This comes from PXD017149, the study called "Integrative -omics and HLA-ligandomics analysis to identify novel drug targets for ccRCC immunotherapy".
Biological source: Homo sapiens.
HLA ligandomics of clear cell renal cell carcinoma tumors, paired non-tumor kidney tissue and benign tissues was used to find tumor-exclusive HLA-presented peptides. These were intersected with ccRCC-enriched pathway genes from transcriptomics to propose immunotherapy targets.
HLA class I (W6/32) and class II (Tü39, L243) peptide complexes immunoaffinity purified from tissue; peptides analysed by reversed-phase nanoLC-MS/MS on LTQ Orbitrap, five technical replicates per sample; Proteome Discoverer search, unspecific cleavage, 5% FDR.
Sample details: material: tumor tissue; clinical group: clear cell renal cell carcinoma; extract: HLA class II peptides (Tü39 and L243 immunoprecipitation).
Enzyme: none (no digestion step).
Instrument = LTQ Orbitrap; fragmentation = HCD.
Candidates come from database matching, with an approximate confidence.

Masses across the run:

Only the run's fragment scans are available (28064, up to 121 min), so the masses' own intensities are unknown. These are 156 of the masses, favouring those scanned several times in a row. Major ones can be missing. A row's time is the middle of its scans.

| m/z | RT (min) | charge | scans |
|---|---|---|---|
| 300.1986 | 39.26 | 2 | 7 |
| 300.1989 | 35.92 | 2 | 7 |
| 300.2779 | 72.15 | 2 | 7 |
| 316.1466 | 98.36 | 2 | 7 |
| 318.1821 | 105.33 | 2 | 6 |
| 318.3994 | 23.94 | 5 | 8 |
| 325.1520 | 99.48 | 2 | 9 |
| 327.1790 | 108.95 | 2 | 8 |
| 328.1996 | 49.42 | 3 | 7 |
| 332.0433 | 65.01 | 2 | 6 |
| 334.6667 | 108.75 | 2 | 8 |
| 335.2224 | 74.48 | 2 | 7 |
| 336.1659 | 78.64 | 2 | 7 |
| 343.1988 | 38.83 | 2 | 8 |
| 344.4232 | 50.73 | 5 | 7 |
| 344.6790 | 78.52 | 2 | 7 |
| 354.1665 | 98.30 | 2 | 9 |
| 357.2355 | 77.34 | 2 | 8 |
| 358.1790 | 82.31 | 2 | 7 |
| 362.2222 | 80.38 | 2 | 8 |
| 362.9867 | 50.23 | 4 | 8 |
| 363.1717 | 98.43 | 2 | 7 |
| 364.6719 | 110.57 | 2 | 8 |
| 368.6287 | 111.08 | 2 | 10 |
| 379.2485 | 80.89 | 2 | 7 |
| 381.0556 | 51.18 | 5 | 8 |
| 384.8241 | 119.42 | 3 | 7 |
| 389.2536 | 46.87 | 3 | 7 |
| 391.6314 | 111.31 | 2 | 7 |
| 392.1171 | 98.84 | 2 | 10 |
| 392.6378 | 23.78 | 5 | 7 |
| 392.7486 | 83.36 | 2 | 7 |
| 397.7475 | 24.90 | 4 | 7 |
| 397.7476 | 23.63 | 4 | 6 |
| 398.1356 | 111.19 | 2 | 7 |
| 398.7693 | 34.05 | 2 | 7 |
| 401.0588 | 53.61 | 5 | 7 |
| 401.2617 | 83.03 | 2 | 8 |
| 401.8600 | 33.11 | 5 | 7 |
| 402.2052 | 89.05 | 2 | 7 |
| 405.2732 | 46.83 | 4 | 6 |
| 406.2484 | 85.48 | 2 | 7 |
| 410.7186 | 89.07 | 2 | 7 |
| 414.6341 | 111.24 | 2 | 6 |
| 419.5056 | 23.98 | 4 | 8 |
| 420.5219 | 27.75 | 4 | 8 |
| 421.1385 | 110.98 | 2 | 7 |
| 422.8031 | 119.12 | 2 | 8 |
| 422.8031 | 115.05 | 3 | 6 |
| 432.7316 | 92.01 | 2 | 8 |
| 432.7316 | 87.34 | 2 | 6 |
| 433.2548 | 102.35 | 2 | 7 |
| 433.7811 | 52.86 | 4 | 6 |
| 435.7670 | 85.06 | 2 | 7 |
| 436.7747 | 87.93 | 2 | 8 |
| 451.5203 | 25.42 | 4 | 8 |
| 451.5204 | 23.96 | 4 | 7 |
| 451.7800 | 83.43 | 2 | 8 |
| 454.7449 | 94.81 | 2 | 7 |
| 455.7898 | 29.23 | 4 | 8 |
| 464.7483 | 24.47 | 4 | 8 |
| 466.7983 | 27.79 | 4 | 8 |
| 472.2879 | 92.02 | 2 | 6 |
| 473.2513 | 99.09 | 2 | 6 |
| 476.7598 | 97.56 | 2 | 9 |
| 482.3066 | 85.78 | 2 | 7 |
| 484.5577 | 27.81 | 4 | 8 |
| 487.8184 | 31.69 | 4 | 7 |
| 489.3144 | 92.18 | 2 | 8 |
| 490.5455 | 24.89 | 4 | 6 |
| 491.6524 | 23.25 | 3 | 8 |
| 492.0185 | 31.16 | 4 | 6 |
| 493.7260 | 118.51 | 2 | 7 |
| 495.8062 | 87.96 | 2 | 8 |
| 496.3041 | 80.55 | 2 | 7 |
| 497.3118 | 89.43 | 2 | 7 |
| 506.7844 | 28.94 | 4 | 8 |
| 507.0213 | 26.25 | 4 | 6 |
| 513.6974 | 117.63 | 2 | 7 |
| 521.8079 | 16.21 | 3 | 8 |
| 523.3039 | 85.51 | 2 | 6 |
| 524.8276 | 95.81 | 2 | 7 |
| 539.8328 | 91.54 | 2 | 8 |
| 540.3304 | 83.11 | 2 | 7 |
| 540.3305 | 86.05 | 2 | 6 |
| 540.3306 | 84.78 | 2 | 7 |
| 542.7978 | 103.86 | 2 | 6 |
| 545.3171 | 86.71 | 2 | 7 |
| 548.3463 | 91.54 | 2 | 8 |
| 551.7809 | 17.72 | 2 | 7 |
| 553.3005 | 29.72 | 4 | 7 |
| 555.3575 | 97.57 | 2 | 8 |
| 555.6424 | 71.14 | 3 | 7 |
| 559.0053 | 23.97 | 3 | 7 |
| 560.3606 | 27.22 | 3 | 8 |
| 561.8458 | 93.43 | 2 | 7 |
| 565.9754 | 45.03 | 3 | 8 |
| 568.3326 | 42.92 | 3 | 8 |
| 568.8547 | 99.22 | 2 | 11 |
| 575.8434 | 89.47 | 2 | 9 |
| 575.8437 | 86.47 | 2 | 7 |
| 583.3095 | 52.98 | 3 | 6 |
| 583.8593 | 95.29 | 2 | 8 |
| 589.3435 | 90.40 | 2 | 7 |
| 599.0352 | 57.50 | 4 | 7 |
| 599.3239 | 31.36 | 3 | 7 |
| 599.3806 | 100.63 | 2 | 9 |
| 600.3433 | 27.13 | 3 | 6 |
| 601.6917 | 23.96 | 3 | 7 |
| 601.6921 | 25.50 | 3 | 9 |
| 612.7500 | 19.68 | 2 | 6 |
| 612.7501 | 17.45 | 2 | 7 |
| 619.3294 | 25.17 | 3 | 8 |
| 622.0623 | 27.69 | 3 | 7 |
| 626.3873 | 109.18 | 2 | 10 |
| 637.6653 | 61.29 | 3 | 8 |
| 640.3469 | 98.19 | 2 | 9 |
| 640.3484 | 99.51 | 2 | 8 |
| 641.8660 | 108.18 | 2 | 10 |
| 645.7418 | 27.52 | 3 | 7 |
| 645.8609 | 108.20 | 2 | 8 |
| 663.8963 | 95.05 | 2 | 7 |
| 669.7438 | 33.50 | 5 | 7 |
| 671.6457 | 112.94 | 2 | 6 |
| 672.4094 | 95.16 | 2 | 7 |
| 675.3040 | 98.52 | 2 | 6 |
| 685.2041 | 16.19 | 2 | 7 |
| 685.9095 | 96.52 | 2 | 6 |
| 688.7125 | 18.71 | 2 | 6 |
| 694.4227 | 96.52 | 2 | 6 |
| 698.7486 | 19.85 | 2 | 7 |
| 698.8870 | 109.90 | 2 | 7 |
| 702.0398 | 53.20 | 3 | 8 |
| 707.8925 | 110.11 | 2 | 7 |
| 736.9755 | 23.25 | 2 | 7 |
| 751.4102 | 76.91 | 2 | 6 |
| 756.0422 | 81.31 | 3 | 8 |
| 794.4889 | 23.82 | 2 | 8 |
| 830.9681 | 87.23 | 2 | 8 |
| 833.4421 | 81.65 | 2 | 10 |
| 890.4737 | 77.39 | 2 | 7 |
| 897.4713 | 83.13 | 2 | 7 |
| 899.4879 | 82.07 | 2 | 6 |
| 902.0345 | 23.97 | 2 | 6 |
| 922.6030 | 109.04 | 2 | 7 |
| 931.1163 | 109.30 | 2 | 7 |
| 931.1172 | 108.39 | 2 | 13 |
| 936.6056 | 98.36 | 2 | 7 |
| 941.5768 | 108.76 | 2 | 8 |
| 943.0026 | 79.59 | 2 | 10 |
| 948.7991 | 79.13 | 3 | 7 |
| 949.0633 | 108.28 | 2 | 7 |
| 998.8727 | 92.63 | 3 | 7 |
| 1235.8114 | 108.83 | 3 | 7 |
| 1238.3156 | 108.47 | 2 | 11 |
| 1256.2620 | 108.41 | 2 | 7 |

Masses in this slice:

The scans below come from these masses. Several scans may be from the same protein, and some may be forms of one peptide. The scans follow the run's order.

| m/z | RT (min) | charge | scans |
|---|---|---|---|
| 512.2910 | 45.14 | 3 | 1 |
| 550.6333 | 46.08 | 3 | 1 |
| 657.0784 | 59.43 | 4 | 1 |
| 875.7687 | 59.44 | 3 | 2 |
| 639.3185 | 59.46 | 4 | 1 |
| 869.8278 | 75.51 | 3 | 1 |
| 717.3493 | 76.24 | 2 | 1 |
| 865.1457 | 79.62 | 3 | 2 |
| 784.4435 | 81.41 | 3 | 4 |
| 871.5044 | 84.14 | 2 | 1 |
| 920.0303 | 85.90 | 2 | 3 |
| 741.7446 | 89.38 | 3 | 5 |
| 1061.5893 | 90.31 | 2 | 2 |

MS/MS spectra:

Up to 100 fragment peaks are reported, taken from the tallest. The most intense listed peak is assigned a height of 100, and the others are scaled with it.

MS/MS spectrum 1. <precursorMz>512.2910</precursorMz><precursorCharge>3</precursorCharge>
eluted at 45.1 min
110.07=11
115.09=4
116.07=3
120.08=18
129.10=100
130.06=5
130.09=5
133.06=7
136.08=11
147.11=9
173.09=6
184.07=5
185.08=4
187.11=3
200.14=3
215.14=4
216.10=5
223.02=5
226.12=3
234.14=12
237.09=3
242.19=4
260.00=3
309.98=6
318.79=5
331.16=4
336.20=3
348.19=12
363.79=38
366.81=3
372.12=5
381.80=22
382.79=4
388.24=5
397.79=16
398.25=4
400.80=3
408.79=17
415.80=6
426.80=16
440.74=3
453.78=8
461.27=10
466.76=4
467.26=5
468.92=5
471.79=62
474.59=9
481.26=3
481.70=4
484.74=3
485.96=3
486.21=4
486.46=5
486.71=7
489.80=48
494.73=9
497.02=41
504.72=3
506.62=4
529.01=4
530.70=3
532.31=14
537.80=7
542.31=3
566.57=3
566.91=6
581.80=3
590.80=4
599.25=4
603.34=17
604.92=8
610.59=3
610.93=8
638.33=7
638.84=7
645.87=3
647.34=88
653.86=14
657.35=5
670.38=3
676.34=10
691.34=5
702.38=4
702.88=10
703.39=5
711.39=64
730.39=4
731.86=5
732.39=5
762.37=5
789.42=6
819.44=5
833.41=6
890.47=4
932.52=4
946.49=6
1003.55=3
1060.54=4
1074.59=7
Peak assignments: y1-H2O = 129.10, y1-NH3 = 130.09, imm. Y = 136.08, y1 = 147.11, y2 = 234.14, b2 = 242.19, y3-NH3 = 331.16, y3 = 348.19, y4 = 461.27, b7^2+ = 466.76, b7^2+ isotope = 467.26, y12^3+ = 474.59, precursor-NH3^3+ = 506.62, y5 = 532.31, b9^2+ = 537.80, y10-H2O^2+ = 581.80, y10^2+ = 590.80, y6 = 603.34, y11-H2O^2+ = 638.33, y11-H2O^2+ isotope = 638.84, y11^2+ = 647.34, y12-H2O^2+ = 702.38, y12-NH3^2+ = 702.88, y12^2+ = 711.39, y7 = 732.39, b7 = 932.52, b8 = 1003.55, b9 = 1074.59
First choice: IKLREYEAALNSK, almost certain, 99%
Protein: Lamin-B1 (LMNB1, P20700)

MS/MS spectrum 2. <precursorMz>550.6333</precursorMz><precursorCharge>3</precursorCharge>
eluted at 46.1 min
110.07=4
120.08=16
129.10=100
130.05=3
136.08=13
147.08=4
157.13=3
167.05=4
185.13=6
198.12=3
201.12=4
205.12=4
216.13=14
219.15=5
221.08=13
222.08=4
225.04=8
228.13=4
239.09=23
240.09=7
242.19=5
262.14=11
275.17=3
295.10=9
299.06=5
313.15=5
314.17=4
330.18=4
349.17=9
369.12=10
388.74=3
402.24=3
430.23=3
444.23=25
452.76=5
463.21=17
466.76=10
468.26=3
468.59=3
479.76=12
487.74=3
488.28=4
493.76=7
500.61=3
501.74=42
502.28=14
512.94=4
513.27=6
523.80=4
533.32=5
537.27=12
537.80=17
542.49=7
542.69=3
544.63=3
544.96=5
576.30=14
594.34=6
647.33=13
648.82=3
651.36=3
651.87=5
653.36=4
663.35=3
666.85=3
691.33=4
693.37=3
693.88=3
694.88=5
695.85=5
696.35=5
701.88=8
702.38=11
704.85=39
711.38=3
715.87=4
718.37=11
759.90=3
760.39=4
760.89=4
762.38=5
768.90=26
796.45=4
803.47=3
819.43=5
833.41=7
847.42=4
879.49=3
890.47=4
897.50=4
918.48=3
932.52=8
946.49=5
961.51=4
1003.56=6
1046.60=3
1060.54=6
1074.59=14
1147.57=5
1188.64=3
Against scan 1, the neutral mass is about 115.03 Da heavier. The peaks in common include that scan's b2, b7, b7^2+, b8, b9 and b9^2+. Moved by the same mass: scan 1's y1 to 262.14 (y2 here), y2 to 349.17 (y3 here), y3 to 463.21 (y4 here), y4 to 576.30 (y5 here), y5 to 647.33 (y6 here).
Peak assignments: imm. Y = 136.08, b2 = 242.19, y2 = 262.14, internal NSK = 330.18, y3 = 349.17, b6^2+ = 402.24, y4 = 463.21, b7^2+ = 466.76, b8^2+ = 502.28, y13^3+ = 512.94, y13^3+ isotope = 513.27, b9^2+ = 537.80, precursor-H2O^3+ = 544.63, precursor-NH3^3+ = 544.96, y5 = 576.30, b10^2+ = 594.34, y6 = 647.33, b11^2+ = 651.36, b11^2+ isotope = 651.87, b12^2+ = 694.88, y12-H2O^2+ = 695.85, y12-H2O^2+ isotope = 696.35, y12^2+ = 704.85, y7 = 718.37, y13-H2O^2+ = 759.90, y13-NH3^2+ = 760.39, y13-NH3^2+ isotope = 760.89, y13^2+ = 768.90, b6 = 803.47, y8 = 847.42, b7 = 932.52, b8 = 1003.56, a9 = 1046.60, b9 = 1074.59
First choice: IKLREYEAALNSKD, almost certain, 99%
Protein: Lamin-B1 (LMNB1, P20700)

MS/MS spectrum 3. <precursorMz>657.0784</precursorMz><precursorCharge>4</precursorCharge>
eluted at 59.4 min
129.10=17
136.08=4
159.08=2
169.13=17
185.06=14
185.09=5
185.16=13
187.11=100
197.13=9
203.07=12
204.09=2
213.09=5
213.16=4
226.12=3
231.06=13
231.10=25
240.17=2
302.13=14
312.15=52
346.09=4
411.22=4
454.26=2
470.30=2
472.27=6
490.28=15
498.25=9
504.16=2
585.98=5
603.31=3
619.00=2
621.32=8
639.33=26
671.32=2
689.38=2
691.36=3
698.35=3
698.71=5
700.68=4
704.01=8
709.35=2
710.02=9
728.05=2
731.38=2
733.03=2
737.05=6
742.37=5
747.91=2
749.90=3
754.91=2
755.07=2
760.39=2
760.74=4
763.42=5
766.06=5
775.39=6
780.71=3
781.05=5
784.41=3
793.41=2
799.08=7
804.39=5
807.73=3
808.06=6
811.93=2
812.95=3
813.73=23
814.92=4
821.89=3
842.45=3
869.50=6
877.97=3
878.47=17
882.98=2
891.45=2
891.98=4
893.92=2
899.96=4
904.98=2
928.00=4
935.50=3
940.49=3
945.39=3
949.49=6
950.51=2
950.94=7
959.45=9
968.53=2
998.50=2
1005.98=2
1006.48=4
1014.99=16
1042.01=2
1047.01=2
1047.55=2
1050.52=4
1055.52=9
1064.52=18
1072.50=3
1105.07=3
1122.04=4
Peak assignments: internal GT = 159.08, internal VP-CO = 169.13, internal DP-CO = 185.09, y2 = 187.11, internal VP = 197.13, a2 = 203.07, internal DP = 213.09, b2 = 231.06, y3 = 302.13, internal PVD = 312.15, b3 = 346.09, internal VPVD = 411.22, y5 = 498.25, b5 = 504.16, b19^3+ = 710.02, b20^3+ = 742.37, y21^3+ = 760.74, b21^3+ = 775.39, y14^2+ = 784.41, y22^3+ = 799.08, b22^3+ = 813.73, b14^2+ = 821.89, b16^2+ = 893.92, y16^2+ = 904.98, b9 = 945.39, b17^2+ = 950.94, b18-H2O^2+ = 1005.98, b18-NH3^2+ = 1006.48, b18^2+ = 1014.99, b19-H2O^2+ = 1055.52, b19^2+ = 1064.52
First choice: DDDGTGQKQIWRIEGSNKVPVDPA, almost certain, 99%
Protein: Gelsolin (GSN, P06396)

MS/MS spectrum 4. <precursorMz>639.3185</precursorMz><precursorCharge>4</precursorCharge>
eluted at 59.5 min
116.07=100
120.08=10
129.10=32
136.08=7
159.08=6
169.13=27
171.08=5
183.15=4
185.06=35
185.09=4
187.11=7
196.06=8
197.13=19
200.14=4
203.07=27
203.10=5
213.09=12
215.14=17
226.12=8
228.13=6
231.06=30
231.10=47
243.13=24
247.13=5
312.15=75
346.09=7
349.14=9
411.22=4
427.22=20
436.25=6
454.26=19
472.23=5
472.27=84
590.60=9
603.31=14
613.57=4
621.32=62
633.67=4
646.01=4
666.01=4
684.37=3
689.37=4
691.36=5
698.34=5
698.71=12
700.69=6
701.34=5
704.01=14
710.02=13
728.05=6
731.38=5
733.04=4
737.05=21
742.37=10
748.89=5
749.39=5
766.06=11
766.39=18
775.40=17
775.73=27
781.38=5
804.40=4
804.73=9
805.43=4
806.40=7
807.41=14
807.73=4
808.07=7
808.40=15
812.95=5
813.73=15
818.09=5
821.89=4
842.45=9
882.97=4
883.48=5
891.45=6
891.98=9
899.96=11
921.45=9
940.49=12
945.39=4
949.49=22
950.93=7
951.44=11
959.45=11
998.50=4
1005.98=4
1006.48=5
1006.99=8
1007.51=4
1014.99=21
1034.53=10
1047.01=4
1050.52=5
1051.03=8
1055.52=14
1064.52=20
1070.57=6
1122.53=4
Against scan 3, this peptide measures about 71.04 Da lighter. Recurring here: that scan's b3, b9, b14^2+, b18^2+, b19^2+, b19^3+, b20^3+ and b22^3+. Moved by the same mass, divided by the ion's charge: that scan's y2 to 116.07 (y1 here), y3 to 231.10 (y2 here), y5 to 427.22 (y4 here), y14^2+ to 748.89 (y13^2+ here), y21^3+ to 737.05 (y20^3+ here).
Peak assignments: y1 = 116.07, a2 = 203.07, y2-H2O = 213.09, b2 = 231.06, y2 = 231.10, y3-H2O = 312.15, b3 = 346.09, internal VPVD = 411.22, y4 = 427.22, y18^3+ = 684.37, b19^3+ = 710.02, y20^3+ = 737.05, b20^3+ = 742.37, y13^2+ = 748.89, y13^2+ isotope = 749.39, y14^2+ = 805.43, b22^3+ = 813.73, b14^2+ = 821.89, b9 = 945.39, b18-H2O^2+ = 1005.98, b18-NH3^2+ = 1006.48, b18^2+ = 1014.99, b19-H2O^2+ = 1055.52, b19^2+ = 1064.52
First choice: DDDGTGQKQIWRIEGSNKVPVDP, almost certain, 99%
Protein: Gelsolin (GSN, P06396)

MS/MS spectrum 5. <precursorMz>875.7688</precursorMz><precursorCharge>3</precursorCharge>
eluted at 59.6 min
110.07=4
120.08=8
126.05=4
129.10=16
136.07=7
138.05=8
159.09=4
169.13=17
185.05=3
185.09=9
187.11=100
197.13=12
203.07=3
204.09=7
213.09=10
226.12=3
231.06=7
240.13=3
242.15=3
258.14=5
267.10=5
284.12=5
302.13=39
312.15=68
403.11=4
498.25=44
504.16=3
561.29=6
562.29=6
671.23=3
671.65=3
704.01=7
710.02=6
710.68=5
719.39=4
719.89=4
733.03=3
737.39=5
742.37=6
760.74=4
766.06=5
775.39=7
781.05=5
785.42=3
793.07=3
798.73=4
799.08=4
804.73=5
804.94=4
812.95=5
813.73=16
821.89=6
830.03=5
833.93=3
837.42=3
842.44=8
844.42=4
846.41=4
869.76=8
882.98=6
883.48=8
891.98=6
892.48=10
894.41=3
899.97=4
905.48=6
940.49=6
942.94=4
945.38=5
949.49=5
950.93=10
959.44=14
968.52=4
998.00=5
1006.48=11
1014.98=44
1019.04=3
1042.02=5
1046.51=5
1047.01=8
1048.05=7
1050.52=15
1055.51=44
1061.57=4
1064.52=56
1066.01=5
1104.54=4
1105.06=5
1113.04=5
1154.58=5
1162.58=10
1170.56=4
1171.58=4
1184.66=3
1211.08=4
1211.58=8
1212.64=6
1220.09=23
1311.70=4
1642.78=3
Same neutral mass as scan 3, in a different charge state and at about the same time. The peaks in common include scan 3's b17^2+, b18^2+, b19^2+, y2, y3, y5, y21^3+ and y22^3+.
Peak assignments: imm. W = 159.09, internal VP-CO = 169.13, internal DP-CO = 185.09, y2 = 187.11, internal VP = 197.13, a2 = 203.07, internal DP = 213.09, b2 = 231.06, internal QI = 242.15, y3-H2O = 284.12, y3 = 302.13, internal PVD = 312.15, b4 = 403.11, y5 = 498.25, b5 = 504.16, b7-H2O = 671.23, y21^3+ = 760.74, y22^3+ = 799.08, b14^2+ = 821.89, y23^3+ = 837.42, precursor-H2O^3+ = 869.76, b9 = 945.38, b17^2+ = 950.93, b18-NH3^2+ = 1006.48, b18^2+ = 1014.98, b19-H2O^2+ = 1055.51, y19^2+ = 1061.57, b19^2+ = 1064.52, b20-NH3^2+ = 1104.54, b20^2+ = 1113.04, b21^2+ = 1162.58, b22-H2O^2+ = 1211.08, b22-NH3^2+ = 1211.58, b22^2+ = 1220.09, b14 = 1642.78
First choice: DDDGTGQKQIWRIEGSNKVPVDPA, highly likely, 90%
Protein: Gelsolin (GSN, P06396)

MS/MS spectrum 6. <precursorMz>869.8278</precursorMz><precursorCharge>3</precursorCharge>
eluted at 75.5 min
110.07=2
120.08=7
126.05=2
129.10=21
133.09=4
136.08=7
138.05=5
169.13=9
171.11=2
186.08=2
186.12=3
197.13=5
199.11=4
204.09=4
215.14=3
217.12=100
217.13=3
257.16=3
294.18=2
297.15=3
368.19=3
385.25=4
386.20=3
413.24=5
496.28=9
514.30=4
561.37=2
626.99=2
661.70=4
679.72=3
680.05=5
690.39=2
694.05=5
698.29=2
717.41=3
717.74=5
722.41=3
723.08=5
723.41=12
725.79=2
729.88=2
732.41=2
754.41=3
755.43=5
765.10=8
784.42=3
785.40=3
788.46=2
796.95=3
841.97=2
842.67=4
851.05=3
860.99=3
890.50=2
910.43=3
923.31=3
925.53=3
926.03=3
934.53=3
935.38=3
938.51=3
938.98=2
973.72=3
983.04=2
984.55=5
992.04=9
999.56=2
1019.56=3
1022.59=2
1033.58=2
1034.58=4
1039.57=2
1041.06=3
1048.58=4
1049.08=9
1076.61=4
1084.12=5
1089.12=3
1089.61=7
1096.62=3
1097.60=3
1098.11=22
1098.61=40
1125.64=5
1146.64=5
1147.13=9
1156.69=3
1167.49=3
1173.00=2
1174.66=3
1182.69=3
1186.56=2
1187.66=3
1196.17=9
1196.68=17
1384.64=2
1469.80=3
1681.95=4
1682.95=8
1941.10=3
Peak assignments: b3-H2O^2+ = 120.08, internal VP-CO = 169.13, internal GL = 171.11, internal GK = 186.12, internal VP = 197.13, y2-H2O = 199.11, y2 = 217.12, b3 = 257.16, internal PVP = 294.18, b4 = 385.25, internal AGKE = 386.20, y4 = 413.24, b5-H2O = 496.28, b5 = 514.30, y7-H2O = 722.41, b13-H2O^2+ = 723.41, y13-H2O^2+ = 784.42, b14^2+ = 796.95, b15^2+ = 860.99, b16-H2O^2+ = 925.53, b16-H2O^2+ isotope = 926.03, b16^2+ = 934.53, b17-H2O^2+ = 983.04, b17^2+ = 992.04, b10 = 1022.59, b18-H2O^2+ = 1039.57, b18^2+ = 1048.58, b18^2+ isotope = 1049.08, b19-H2O^2+ = 1089.12, b19-NH3^2+ = 1089.61, b19^2+ = 1098.11, b19^2+ isotope = 1098.61, b20^2+ = 1146.64, b21-NH3^2+ = 1187.66, b21^2+ = 1196.17, b21^2+ isotope = 1196.68, y14-NH3 = 1681.95
First choice: KAGKEPGLQIWRVEKFDLVPVPT, almost certain, 99%
Protein: Gelsolin (GSN, P06396)

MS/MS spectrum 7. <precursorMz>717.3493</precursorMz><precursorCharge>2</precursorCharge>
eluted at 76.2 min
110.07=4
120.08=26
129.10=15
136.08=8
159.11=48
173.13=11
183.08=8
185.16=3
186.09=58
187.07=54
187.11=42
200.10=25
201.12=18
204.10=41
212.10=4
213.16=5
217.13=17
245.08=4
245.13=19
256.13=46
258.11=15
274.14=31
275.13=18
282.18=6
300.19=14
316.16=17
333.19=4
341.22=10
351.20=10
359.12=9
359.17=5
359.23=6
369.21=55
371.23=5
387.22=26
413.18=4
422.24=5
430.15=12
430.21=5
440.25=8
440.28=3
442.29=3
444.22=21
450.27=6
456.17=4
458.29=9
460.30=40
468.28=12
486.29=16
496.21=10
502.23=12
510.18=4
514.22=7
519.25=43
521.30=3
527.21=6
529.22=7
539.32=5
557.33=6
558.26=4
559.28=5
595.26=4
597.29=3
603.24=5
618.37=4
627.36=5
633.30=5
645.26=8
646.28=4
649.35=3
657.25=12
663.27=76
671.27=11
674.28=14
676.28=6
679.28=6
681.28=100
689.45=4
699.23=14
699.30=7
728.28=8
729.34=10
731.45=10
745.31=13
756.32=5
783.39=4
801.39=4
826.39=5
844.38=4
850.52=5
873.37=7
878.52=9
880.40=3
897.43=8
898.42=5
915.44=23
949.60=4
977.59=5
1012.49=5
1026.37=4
Peak assignments: imm. F = 120.08, a2 = 159.11, internal SL-CO = 173.13, internal LV-CO = 185.16, y2-H2O = 186.09, y2-NH3 = 187.07, b2 = 187.11, internal AQ = 200.10, internal SL = 201.12, y2 = 204.10, internal NP = 212.10, internal LV = 213.16, internal PF-CO = 217.13, internal DE = 245.08, internal PF = 245.13, b3-H2O = 256.13, y3-NH3 = 258.11, b3 = 274.14, y3 = 275.13, internal VSL-H2O = 282.18, internal VSL = 300.19, internal PFA = 316.16, internal DEN = 359.12, internal NPF = 359.17, a4 = 359.23, b4-H2O = 369.21, internal SLVA = 371.23, b4 = 387.22, internal ADEN = 430.15, internal NPFA = 430.21, internal PFAQ = 444.22, internal DENP = 456.17, a5 = 458.29, b5-H2O = 468.28, b5 = 486.29, y5-NH3 = 502.23, y5 = 519.25, b6-H2O = 539.32, b6 = 557.33, y6 = 633.30, y7-NH3 = 745.31, b8-H2O = 783.39, b8 = 801.39, b9-H2O = 897.43, b9 = 915.44, b10 = 1012.49
First choice: SVSLVADENPFAQG, almost certain, 99%
Protein: Gelsolin (GSN, P06396)

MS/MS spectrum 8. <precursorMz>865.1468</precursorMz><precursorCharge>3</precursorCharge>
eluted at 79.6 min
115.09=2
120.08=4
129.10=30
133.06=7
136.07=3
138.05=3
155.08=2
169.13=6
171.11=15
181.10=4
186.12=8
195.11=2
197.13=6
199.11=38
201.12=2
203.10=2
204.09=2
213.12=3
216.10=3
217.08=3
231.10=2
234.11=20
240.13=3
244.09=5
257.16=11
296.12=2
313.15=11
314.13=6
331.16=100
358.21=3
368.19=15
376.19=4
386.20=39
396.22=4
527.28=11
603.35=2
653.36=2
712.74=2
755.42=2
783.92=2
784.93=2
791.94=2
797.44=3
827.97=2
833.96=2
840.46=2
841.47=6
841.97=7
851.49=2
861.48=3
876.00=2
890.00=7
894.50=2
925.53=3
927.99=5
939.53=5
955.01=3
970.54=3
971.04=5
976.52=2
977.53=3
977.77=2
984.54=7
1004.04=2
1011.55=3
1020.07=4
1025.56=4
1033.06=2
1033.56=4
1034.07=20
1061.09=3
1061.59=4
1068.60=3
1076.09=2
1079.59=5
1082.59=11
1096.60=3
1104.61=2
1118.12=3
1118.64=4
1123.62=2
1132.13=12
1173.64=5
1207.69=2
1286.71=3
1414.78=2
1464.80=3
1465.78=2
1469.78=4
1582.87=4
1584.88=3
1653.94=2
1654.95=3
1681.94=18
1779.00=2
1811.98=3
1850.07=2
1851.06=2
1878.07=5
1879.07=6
Peak assignments: b3-H2O^2+ = 120.08, y1 = 133.06, internal PG = 155.08, internal VP-CO = 169.13, internal GL = 171.11, internal PT-H2O = 181.10, internal GK = 186.12, internal VP = 197.13, internal PT = 199.11, y2-H2O = 216.10, y2-NH3 = 217.08, y2 = 234.11, b3-NH3 = 240.13, b3 = 257.16, y3-H2O = 313.15, y3-NH3 = 314.13, y3 = 331.16, a4 = 358.21, b4-H2O = 368.19, internal FDL = 376.19, b4 = 386.20, internal PGLQ = 396.22, y5 = 527.28, b7 = 653.36, b15-H2O^2+ = 861.48, b9 = 894.50, b16^2+ = 927.99, b17^2+ = 984.54, b18-NH3^2+ = 1025.56, b18^2+ = 1034.07, b19^2+ = 1082.59, y19^2+ = 1104.61, b20-NH3^2+ = 1123.62, b20^2+ = 1132.13, b13 = 1464.80
First choice: AGKEPGLQIWRVEKFDLVPVPTN, almost certain, 99%
Protein: Gelsolin (GSN, P06396)

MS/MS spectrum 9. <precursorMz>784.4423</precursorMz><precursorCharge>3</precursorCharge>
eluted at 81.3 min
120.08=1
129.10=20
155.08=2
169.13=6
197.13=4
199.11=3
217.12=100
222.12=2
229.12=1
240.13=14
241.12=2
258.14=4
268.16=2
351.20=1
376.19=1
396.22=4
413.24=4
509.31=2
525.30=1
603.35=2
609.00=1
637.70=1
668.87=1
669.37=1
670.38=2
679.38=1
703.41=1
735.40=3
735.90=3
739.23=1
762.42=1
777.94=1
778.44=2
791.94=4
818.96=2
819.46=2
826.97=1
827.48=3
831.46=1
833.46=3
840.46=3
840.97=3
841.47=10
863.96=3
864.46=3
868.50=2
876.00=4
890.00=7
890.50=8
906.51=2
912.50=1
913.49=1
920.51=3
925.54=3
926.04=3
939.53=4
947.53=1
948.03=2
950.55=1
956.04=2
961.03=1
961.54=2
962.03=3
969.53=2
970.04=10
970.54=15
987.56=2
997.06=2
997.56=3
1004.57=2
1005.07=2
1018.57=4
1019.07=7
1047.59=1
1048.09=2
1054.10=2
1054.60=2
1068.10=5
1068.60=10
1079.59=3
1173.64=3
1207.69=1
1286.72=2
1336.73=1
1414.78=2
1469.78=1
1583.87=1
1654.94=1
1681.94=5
Compared with scan 6, the neutral mass is about 256.16 Da lighter. Recurring here: scan 6's y2 and y4. Shifted by that mass, divided by the ion's charge: that scan's b5 to 258.14 (b2 here), b14^2+ to 668.87 (b11^2+ here), b17^2+ to 863.96 (b14^2+ here), b18^2+ to 920.51 (b15^2+ here), b19^2+ to 970.04 (b16^2+ here).
Peak assignments: imm. F = 120.08, internal PG = 155.08, internal VP-CO = 169.13, internal VP = 197.13, y2-H2O = 199.11, y2 = 217.12, internal VE = 229.12, b2-H2O = 240.13, b2-NH3 = 241.12, b2 = 258.14, internal PGL = 268.16, internal FDL = 376.19, internal PGLQ = 396.22, y4 = 413.24, internal PGLQI = 509.31, b5 = 525.30, b11^2+ = 668.87, b11^2+ isotope = 669.37, y14-H2O^2+ = 840.97, y14-NH3^2+ = 841.47, b14^2+ = 863.96, b14^2+ isotope = 864.46, b15^2+ = 920.51, b16-H2O^2+ = 961.03, b16-H2O^2+ isotope = 961.54, y16-NH3^2+ = 962.03, b16^2+ = 970.04, y16^2+ = 970.54, y9-H2O = 997.56, b17^2+ = 1018.57, b17^2+ isotope = 1019.07, y18^2+ = 1047.59, y18^2+ isotope = 1048.09, b18^2+ = 1068.10, b18^2+ isotope = 1068.60, b10 = 1207.69, b11 = 1336.73, y14-NH3 = 1681.94
First choice: KEPGLQIWRVEKFDLVPVPT, almost certain, 99%
Protein: Gelsolin (GSN, P06396)

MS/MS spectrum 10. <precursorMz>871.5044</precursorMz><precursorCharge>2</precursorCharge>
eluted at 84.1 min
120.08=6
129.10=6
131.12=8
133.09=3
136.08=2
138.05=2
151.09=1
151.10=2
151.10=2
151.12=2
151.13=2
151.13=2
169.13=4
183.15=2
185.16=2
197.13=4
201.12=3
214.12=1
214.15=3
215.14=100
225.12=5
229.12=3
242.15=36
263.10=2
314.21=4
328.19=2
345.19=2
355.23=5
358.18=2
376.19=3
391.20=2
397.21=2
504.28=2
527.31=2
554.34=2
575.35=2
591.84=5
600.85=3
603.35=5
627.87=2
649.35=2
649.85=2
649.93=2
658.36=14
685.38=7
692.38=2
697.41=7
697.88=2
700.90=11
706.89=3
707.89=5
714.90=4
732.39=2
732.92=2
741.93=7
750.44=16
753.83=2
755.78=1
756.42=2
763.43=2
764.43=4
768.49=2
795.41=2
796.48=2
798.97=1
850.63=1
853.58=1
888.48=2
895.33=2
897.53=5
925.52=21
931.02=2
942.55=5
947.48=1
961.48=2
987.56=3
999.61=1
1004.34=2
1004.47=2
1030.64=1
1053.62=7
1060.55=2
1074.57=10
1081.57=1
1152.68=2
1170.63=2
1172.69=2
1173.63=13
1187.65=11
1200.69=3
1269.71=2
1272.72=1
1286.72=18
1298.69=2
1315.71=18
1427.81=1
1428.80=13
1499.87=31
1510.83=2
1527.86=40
Peak assignments: imm. F = 120.08, y2-H2O = 197.13, internal VE-CO = 201.12, a2 = 214.15, y2 = 215.14, b2-NH3 = 225.12, internal VE = 229.12, b2 = 242.15, internal FD = 263.10, y3 = 314.21, internal DLV = 328.19, b3 = 355.23, internal FDL = 376.19, internal KFD = 391.20, internal VEKF = 504.28, b8^2+ = 527.31, b9-H2O^2+ = 591.84, b9^2+ = 600.85, b10-H2O^2+ = 649.35, b10-H2O^2+ isotope = 649.85, b10^2+ = 658.36, y11-H2O^2+ = 685.38, b5 = 697.41, b11^2+ = 714.90, y12-H2O^2+ = 741.93, b12^2+ = 764.43, b6 = 796.48, a7 = 897.53, b7 = 925.52, b8 = 1053.62, a9 = 1172.69, b9 = 1200.69, b10-NH3 = 1298.69, b10 = 1315.71, b11 = 1428.80, a12 = 1499.87, b12-NH3 = 1510.83, b12 = 1527.86
First choice: LQIWRVEKFDLVPV, almost certain, 99%
Protein: Gelsolin (GSN, P06396)

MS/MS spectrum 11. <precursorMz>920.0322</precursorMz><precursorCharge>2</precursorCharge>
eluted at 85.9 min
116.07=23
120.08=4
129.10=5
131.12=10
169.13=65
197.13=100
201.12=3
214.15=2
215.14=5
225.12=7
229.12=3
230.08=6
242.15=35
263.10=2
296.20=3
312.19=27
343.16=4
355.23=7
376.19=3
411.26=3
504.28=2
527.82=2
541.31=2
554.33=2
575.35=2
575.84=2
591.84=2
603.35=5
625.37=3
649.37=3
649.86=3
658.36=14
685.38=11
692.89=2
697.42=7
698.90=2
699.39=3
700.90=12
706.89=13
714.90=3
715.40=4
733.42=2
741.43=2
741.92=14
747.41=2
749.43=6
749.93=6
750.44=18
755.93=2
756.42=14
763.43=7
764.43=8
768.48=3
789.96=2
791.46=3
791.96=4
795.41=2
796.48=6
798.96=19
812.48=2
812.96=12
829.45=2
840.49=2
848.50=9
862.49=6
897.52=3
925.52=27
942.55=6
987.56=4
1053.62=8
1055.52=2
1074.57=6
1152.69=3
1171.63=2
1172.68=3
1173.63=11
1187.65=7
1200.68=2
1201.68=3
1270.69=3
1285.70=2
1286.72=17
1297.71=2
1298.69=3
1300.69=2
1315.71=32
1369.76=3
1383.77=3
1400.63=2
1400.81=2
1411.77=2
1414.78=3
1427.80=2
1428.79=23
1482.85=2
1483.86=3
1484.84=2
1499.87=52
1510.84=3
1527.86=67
Relative to scan 10, this peptide measures about 97.06 Da heavier. The peaks in common include that scan's b8, b9, b10, b10^2+, b11, b11^2+, b12 and b12^2+. Moved by the same mass: that scan's y2 to 312.19 (y3 here), y3 to 411.26 (y4 here).
Peak assignments: y1 = 116.07, imm. F = 120.08, y2-H2O = 197.13, internal VE-CO = 201.12, a2 = 214.15, y2 = 215.14, b2-NH3 = 225.12, internal VE = 229.12, b2 = 242.15, internal FD = 263.10, internal VPV = 296.20, y3 = 312.19, b3 = 355.23, internal FDL = 376.19, y4 = 411.26, internal VEKF = 504.28, b4 = 541.31, b9-H2O^2+ = 591.84, b10^2+ = 658.36, b5 = 697.42, b11^2+ = 714.90, b11^2+ isotope = 715.40, b12-NH3^2+ = 755.93, b12^2+ = 764.43, a6 = 768.48, b6 = 796.48, b13^2+ = 812.96, b14^2+ = 862.49, a7 = 897.52, b7 = 925.52, b8 = 1053.62, a9 = 1172.68, b9 = 1200.68, b10-H2O = 1297.71, b10-NH3 = 1298.69, b10 = 1315.71, b11-NH3 = 1411.77, b11 = 1428.79, a12 = 1499.87, b12-NH3 = 1510.84, b12 = 1527.86
First choice: LQIWRVEKFDLVPVP, almost certain, 99%
Protein: Gelsolin (GSN, P06396)

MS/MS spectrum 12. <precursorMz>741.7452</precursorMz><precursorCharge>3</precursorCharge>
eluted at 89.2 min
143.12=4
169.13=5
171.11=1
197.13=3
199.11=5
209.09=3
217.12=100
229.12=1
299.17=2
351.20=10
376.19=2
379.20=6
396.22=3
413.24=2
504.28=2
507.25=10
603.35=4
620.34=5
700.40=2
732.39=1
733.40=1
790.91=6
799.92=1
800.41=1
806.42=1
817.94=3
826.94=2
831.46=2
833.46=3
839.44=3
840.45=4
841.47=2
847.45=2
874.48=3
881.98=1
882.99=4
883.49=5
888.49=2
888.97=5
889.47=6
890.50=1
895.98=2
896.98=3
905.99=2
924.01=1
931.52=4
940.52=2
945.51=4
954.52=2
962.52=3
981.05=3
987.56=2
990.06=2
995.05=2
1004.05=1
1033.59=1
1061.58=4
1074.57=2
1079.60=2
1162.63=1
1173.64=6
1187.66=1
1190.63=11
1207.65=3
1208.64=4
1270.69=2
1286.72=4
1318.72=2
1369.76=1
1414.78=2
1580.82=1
Compared with scan 9, the neutral mass is about 128.09 Da lighter. Recurring here: that scan's y2 and y4. Moved by the same mass, divided by the ion's charge: scan 9's b10 to 1079.60 (b9 here), b11 to 1208.64 (b10 here), b14^2+ to 799.92 (b13^2+ here), b16^2+ to 905.99 (b15^2+ here), b17^2+ to 954.52 (b16^2+ here).
Peak assignments: internal GL-CO = 143.12, internal VP-CO = 169.13, internal GL = 171.11, internal VP = 197.13, a2 = 199.11, b2-H2O = 209.09, y2 = 217.12, internal VE = 229.12, internal GLQ = 299.17, internal FDL = 376.19, b4-H2O = 379.20, internal PGLQ = 396.22, y4 = 413.24, internal VEKF = 504.28, b5-H2O = 507.25, b6-H2O = 620.34, y12^2+ = 700.40, b12-H2O^2+ = 733.40, b13-H2O^2+ = 790.91, b13^2+ = 799.92, b7-H2O = 806.42, y14-NH3^2+ = 841.47, b14-H2O^2+ = 847.45, b15-H2O^2+ = 896.98, b15^2+ = 905.99, b16-H2O^2+ = 945.51, b16^2+ = 954.52, b8-H2O = 962.52, y17-H2O^2+ = 990.06, b17-H2O^2+ = 995.05, b17^2+ = 1004.05, b9-H2O = 1061.58, b9 = 1079.60, b10-H2O = 1190.63, b10 = 1208.64, b11-H2O = 1318.72, b13-H2O = 1580.82
First choice: EPGLQIWRVEKFDLVPVPT, highly likely, 90%
Protein: Gelsolin (GSN, P06396)

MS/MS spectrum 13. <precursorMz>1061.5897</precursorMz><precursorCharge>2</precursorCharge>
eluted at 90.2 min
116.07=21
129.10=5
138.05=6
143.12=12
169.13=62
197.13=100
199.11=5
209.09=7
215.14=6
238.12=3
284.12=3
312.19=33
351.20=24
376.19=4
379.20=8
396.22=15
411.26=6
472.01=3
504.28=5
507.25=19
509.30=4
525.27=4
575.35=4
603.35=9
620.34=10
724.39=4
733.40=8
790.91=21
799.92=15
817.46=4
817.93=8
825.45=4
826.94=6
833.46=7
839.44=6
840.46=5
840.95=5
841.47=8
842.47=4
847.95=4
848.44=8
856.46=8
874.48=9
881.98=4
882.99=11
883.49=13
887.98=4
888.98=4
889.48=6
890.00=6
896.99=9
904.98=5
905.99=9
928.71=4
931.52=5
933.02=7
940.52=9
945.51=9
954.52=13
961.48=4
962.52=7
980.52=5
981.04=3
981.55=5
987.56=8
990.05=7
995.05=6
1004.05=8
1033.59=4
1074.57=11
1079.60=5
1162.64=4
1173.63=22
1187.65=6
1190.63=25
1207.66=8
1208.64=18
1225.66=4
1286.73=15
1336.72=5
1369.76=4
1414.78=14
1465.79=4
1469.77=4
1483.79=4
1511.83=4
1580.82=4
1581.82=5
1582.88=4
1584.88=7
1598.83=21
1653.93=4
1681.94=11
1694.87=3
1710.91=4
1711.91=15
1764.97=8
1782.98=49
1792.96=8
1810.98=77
Relative to scan 12, this peptide measures about 101.05 Da lighter. Recurring here: scan 12's b9, b10, b13^2+, b15^2+, b16^2+ and b17^2+. Shifted by that mass: scan 12's y2 to 116.07 (y1 here), y4 to 312.19 (y3 here).
Peak assignments: y1 = 116.07, y2-H2O = 197.13, a2 = 199.11, b2-H2O = 209.09, y2 = 215.14, b3 = 284.12, y3 = 312.19, internal FDL = 376.19, b4-H2O = 379.20, internal PGLQ = 396.22, y4 = 411.26, internal VEKF = 504.28, b5-H2O = 507.25, internal PGLQI = 509.30, b5 = 525.27, b6-H2O = 620.34, b12-H2O^2+ = 733.40, b13-H2O^2+ = 790.91, b13^2+ = 799.92, b14-NH3^2+ = 847.95, b14^2+ = 856.46, b15-H2O^2+ = 896.99, b15^2+ = 905.99, b16-H2O^2+ = 945.51, b16^2+ = 954.52, b8-H2O = 962.52, b8 = 980.52, b17-H2O^2+ = 995.05, b17^2+ = 1004.05, b9 = 1079.60, b10-H2O = 1190.63, b10 = 1208.64, b11 = 1336.72, b12-H2O = 1465.79, b12 = 1483.79, b13-H2O = 1580.82, b13-H2O isotope = 1581.82, b13 = 1598.83, b14 = 1711.91, a15 = 1782.98, b15-H2O = 1792.96, b15 = 1810.98
First choice: EPGLQIWRVEKFDLVPVP, almost certain, 99%
Protein: Gelsolin (GSN, P06396)

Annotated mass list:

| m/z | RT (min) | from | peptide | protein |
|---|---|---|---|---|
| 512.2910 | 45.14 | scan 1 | IKLREYEAALNSK | LMNB1 |
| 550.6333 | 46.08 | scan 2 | IKLREYEAALNSKD | LMNB1 |
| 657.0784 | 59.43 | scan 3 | DDDGTGQKQIWRIEGSNKVPVDPA | GSN |
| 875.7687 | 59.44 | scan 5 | DDDGTGQKQIWRIEGSNKVPVDPA | GSN |
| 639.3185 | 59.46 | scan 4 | DDDGTGQKQIWRIEGSNKVPVDP | GSN |
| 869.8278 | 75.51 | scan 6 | KAGKEPGLQIWRVEKFDLVPVPT | GSN |
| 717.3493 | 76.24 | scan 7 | SVSLVADENPFAQG | GSN |
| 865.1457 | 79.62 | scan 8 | AGKEPGLQIWRVEKFDLVPVPTN | GSN |
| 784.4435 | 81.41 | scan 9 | KEPGLQIWRVEKFDLVPVPT | GSN |
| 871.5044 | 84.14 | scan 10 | LQIWRVEKFDLVPV | GSN |
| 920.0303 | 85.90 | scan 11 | LQIWRVEKFDLVPVP | GSN |
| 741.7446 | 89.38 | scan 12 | EPGLQIWRVEKFDLVPVPT | GSN |
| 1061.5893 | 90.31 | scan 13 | EPGLQIWRVEKFDLVPVP | GSN |

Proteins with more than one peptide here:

- Scans 1 and 2: 2 peptides of Lamin-B1 (LMNB1, P20700). These scans cover residues 133-146 of its 586 residues.
- Scans 3, 4, 5, 6, 7, 8, 9, 10, 11, 12 and 13: 10 peptides of Gelsolin (GSN, P06396). These scans cover residues 61-84, 311-324 and 440-463 of its 782 residues.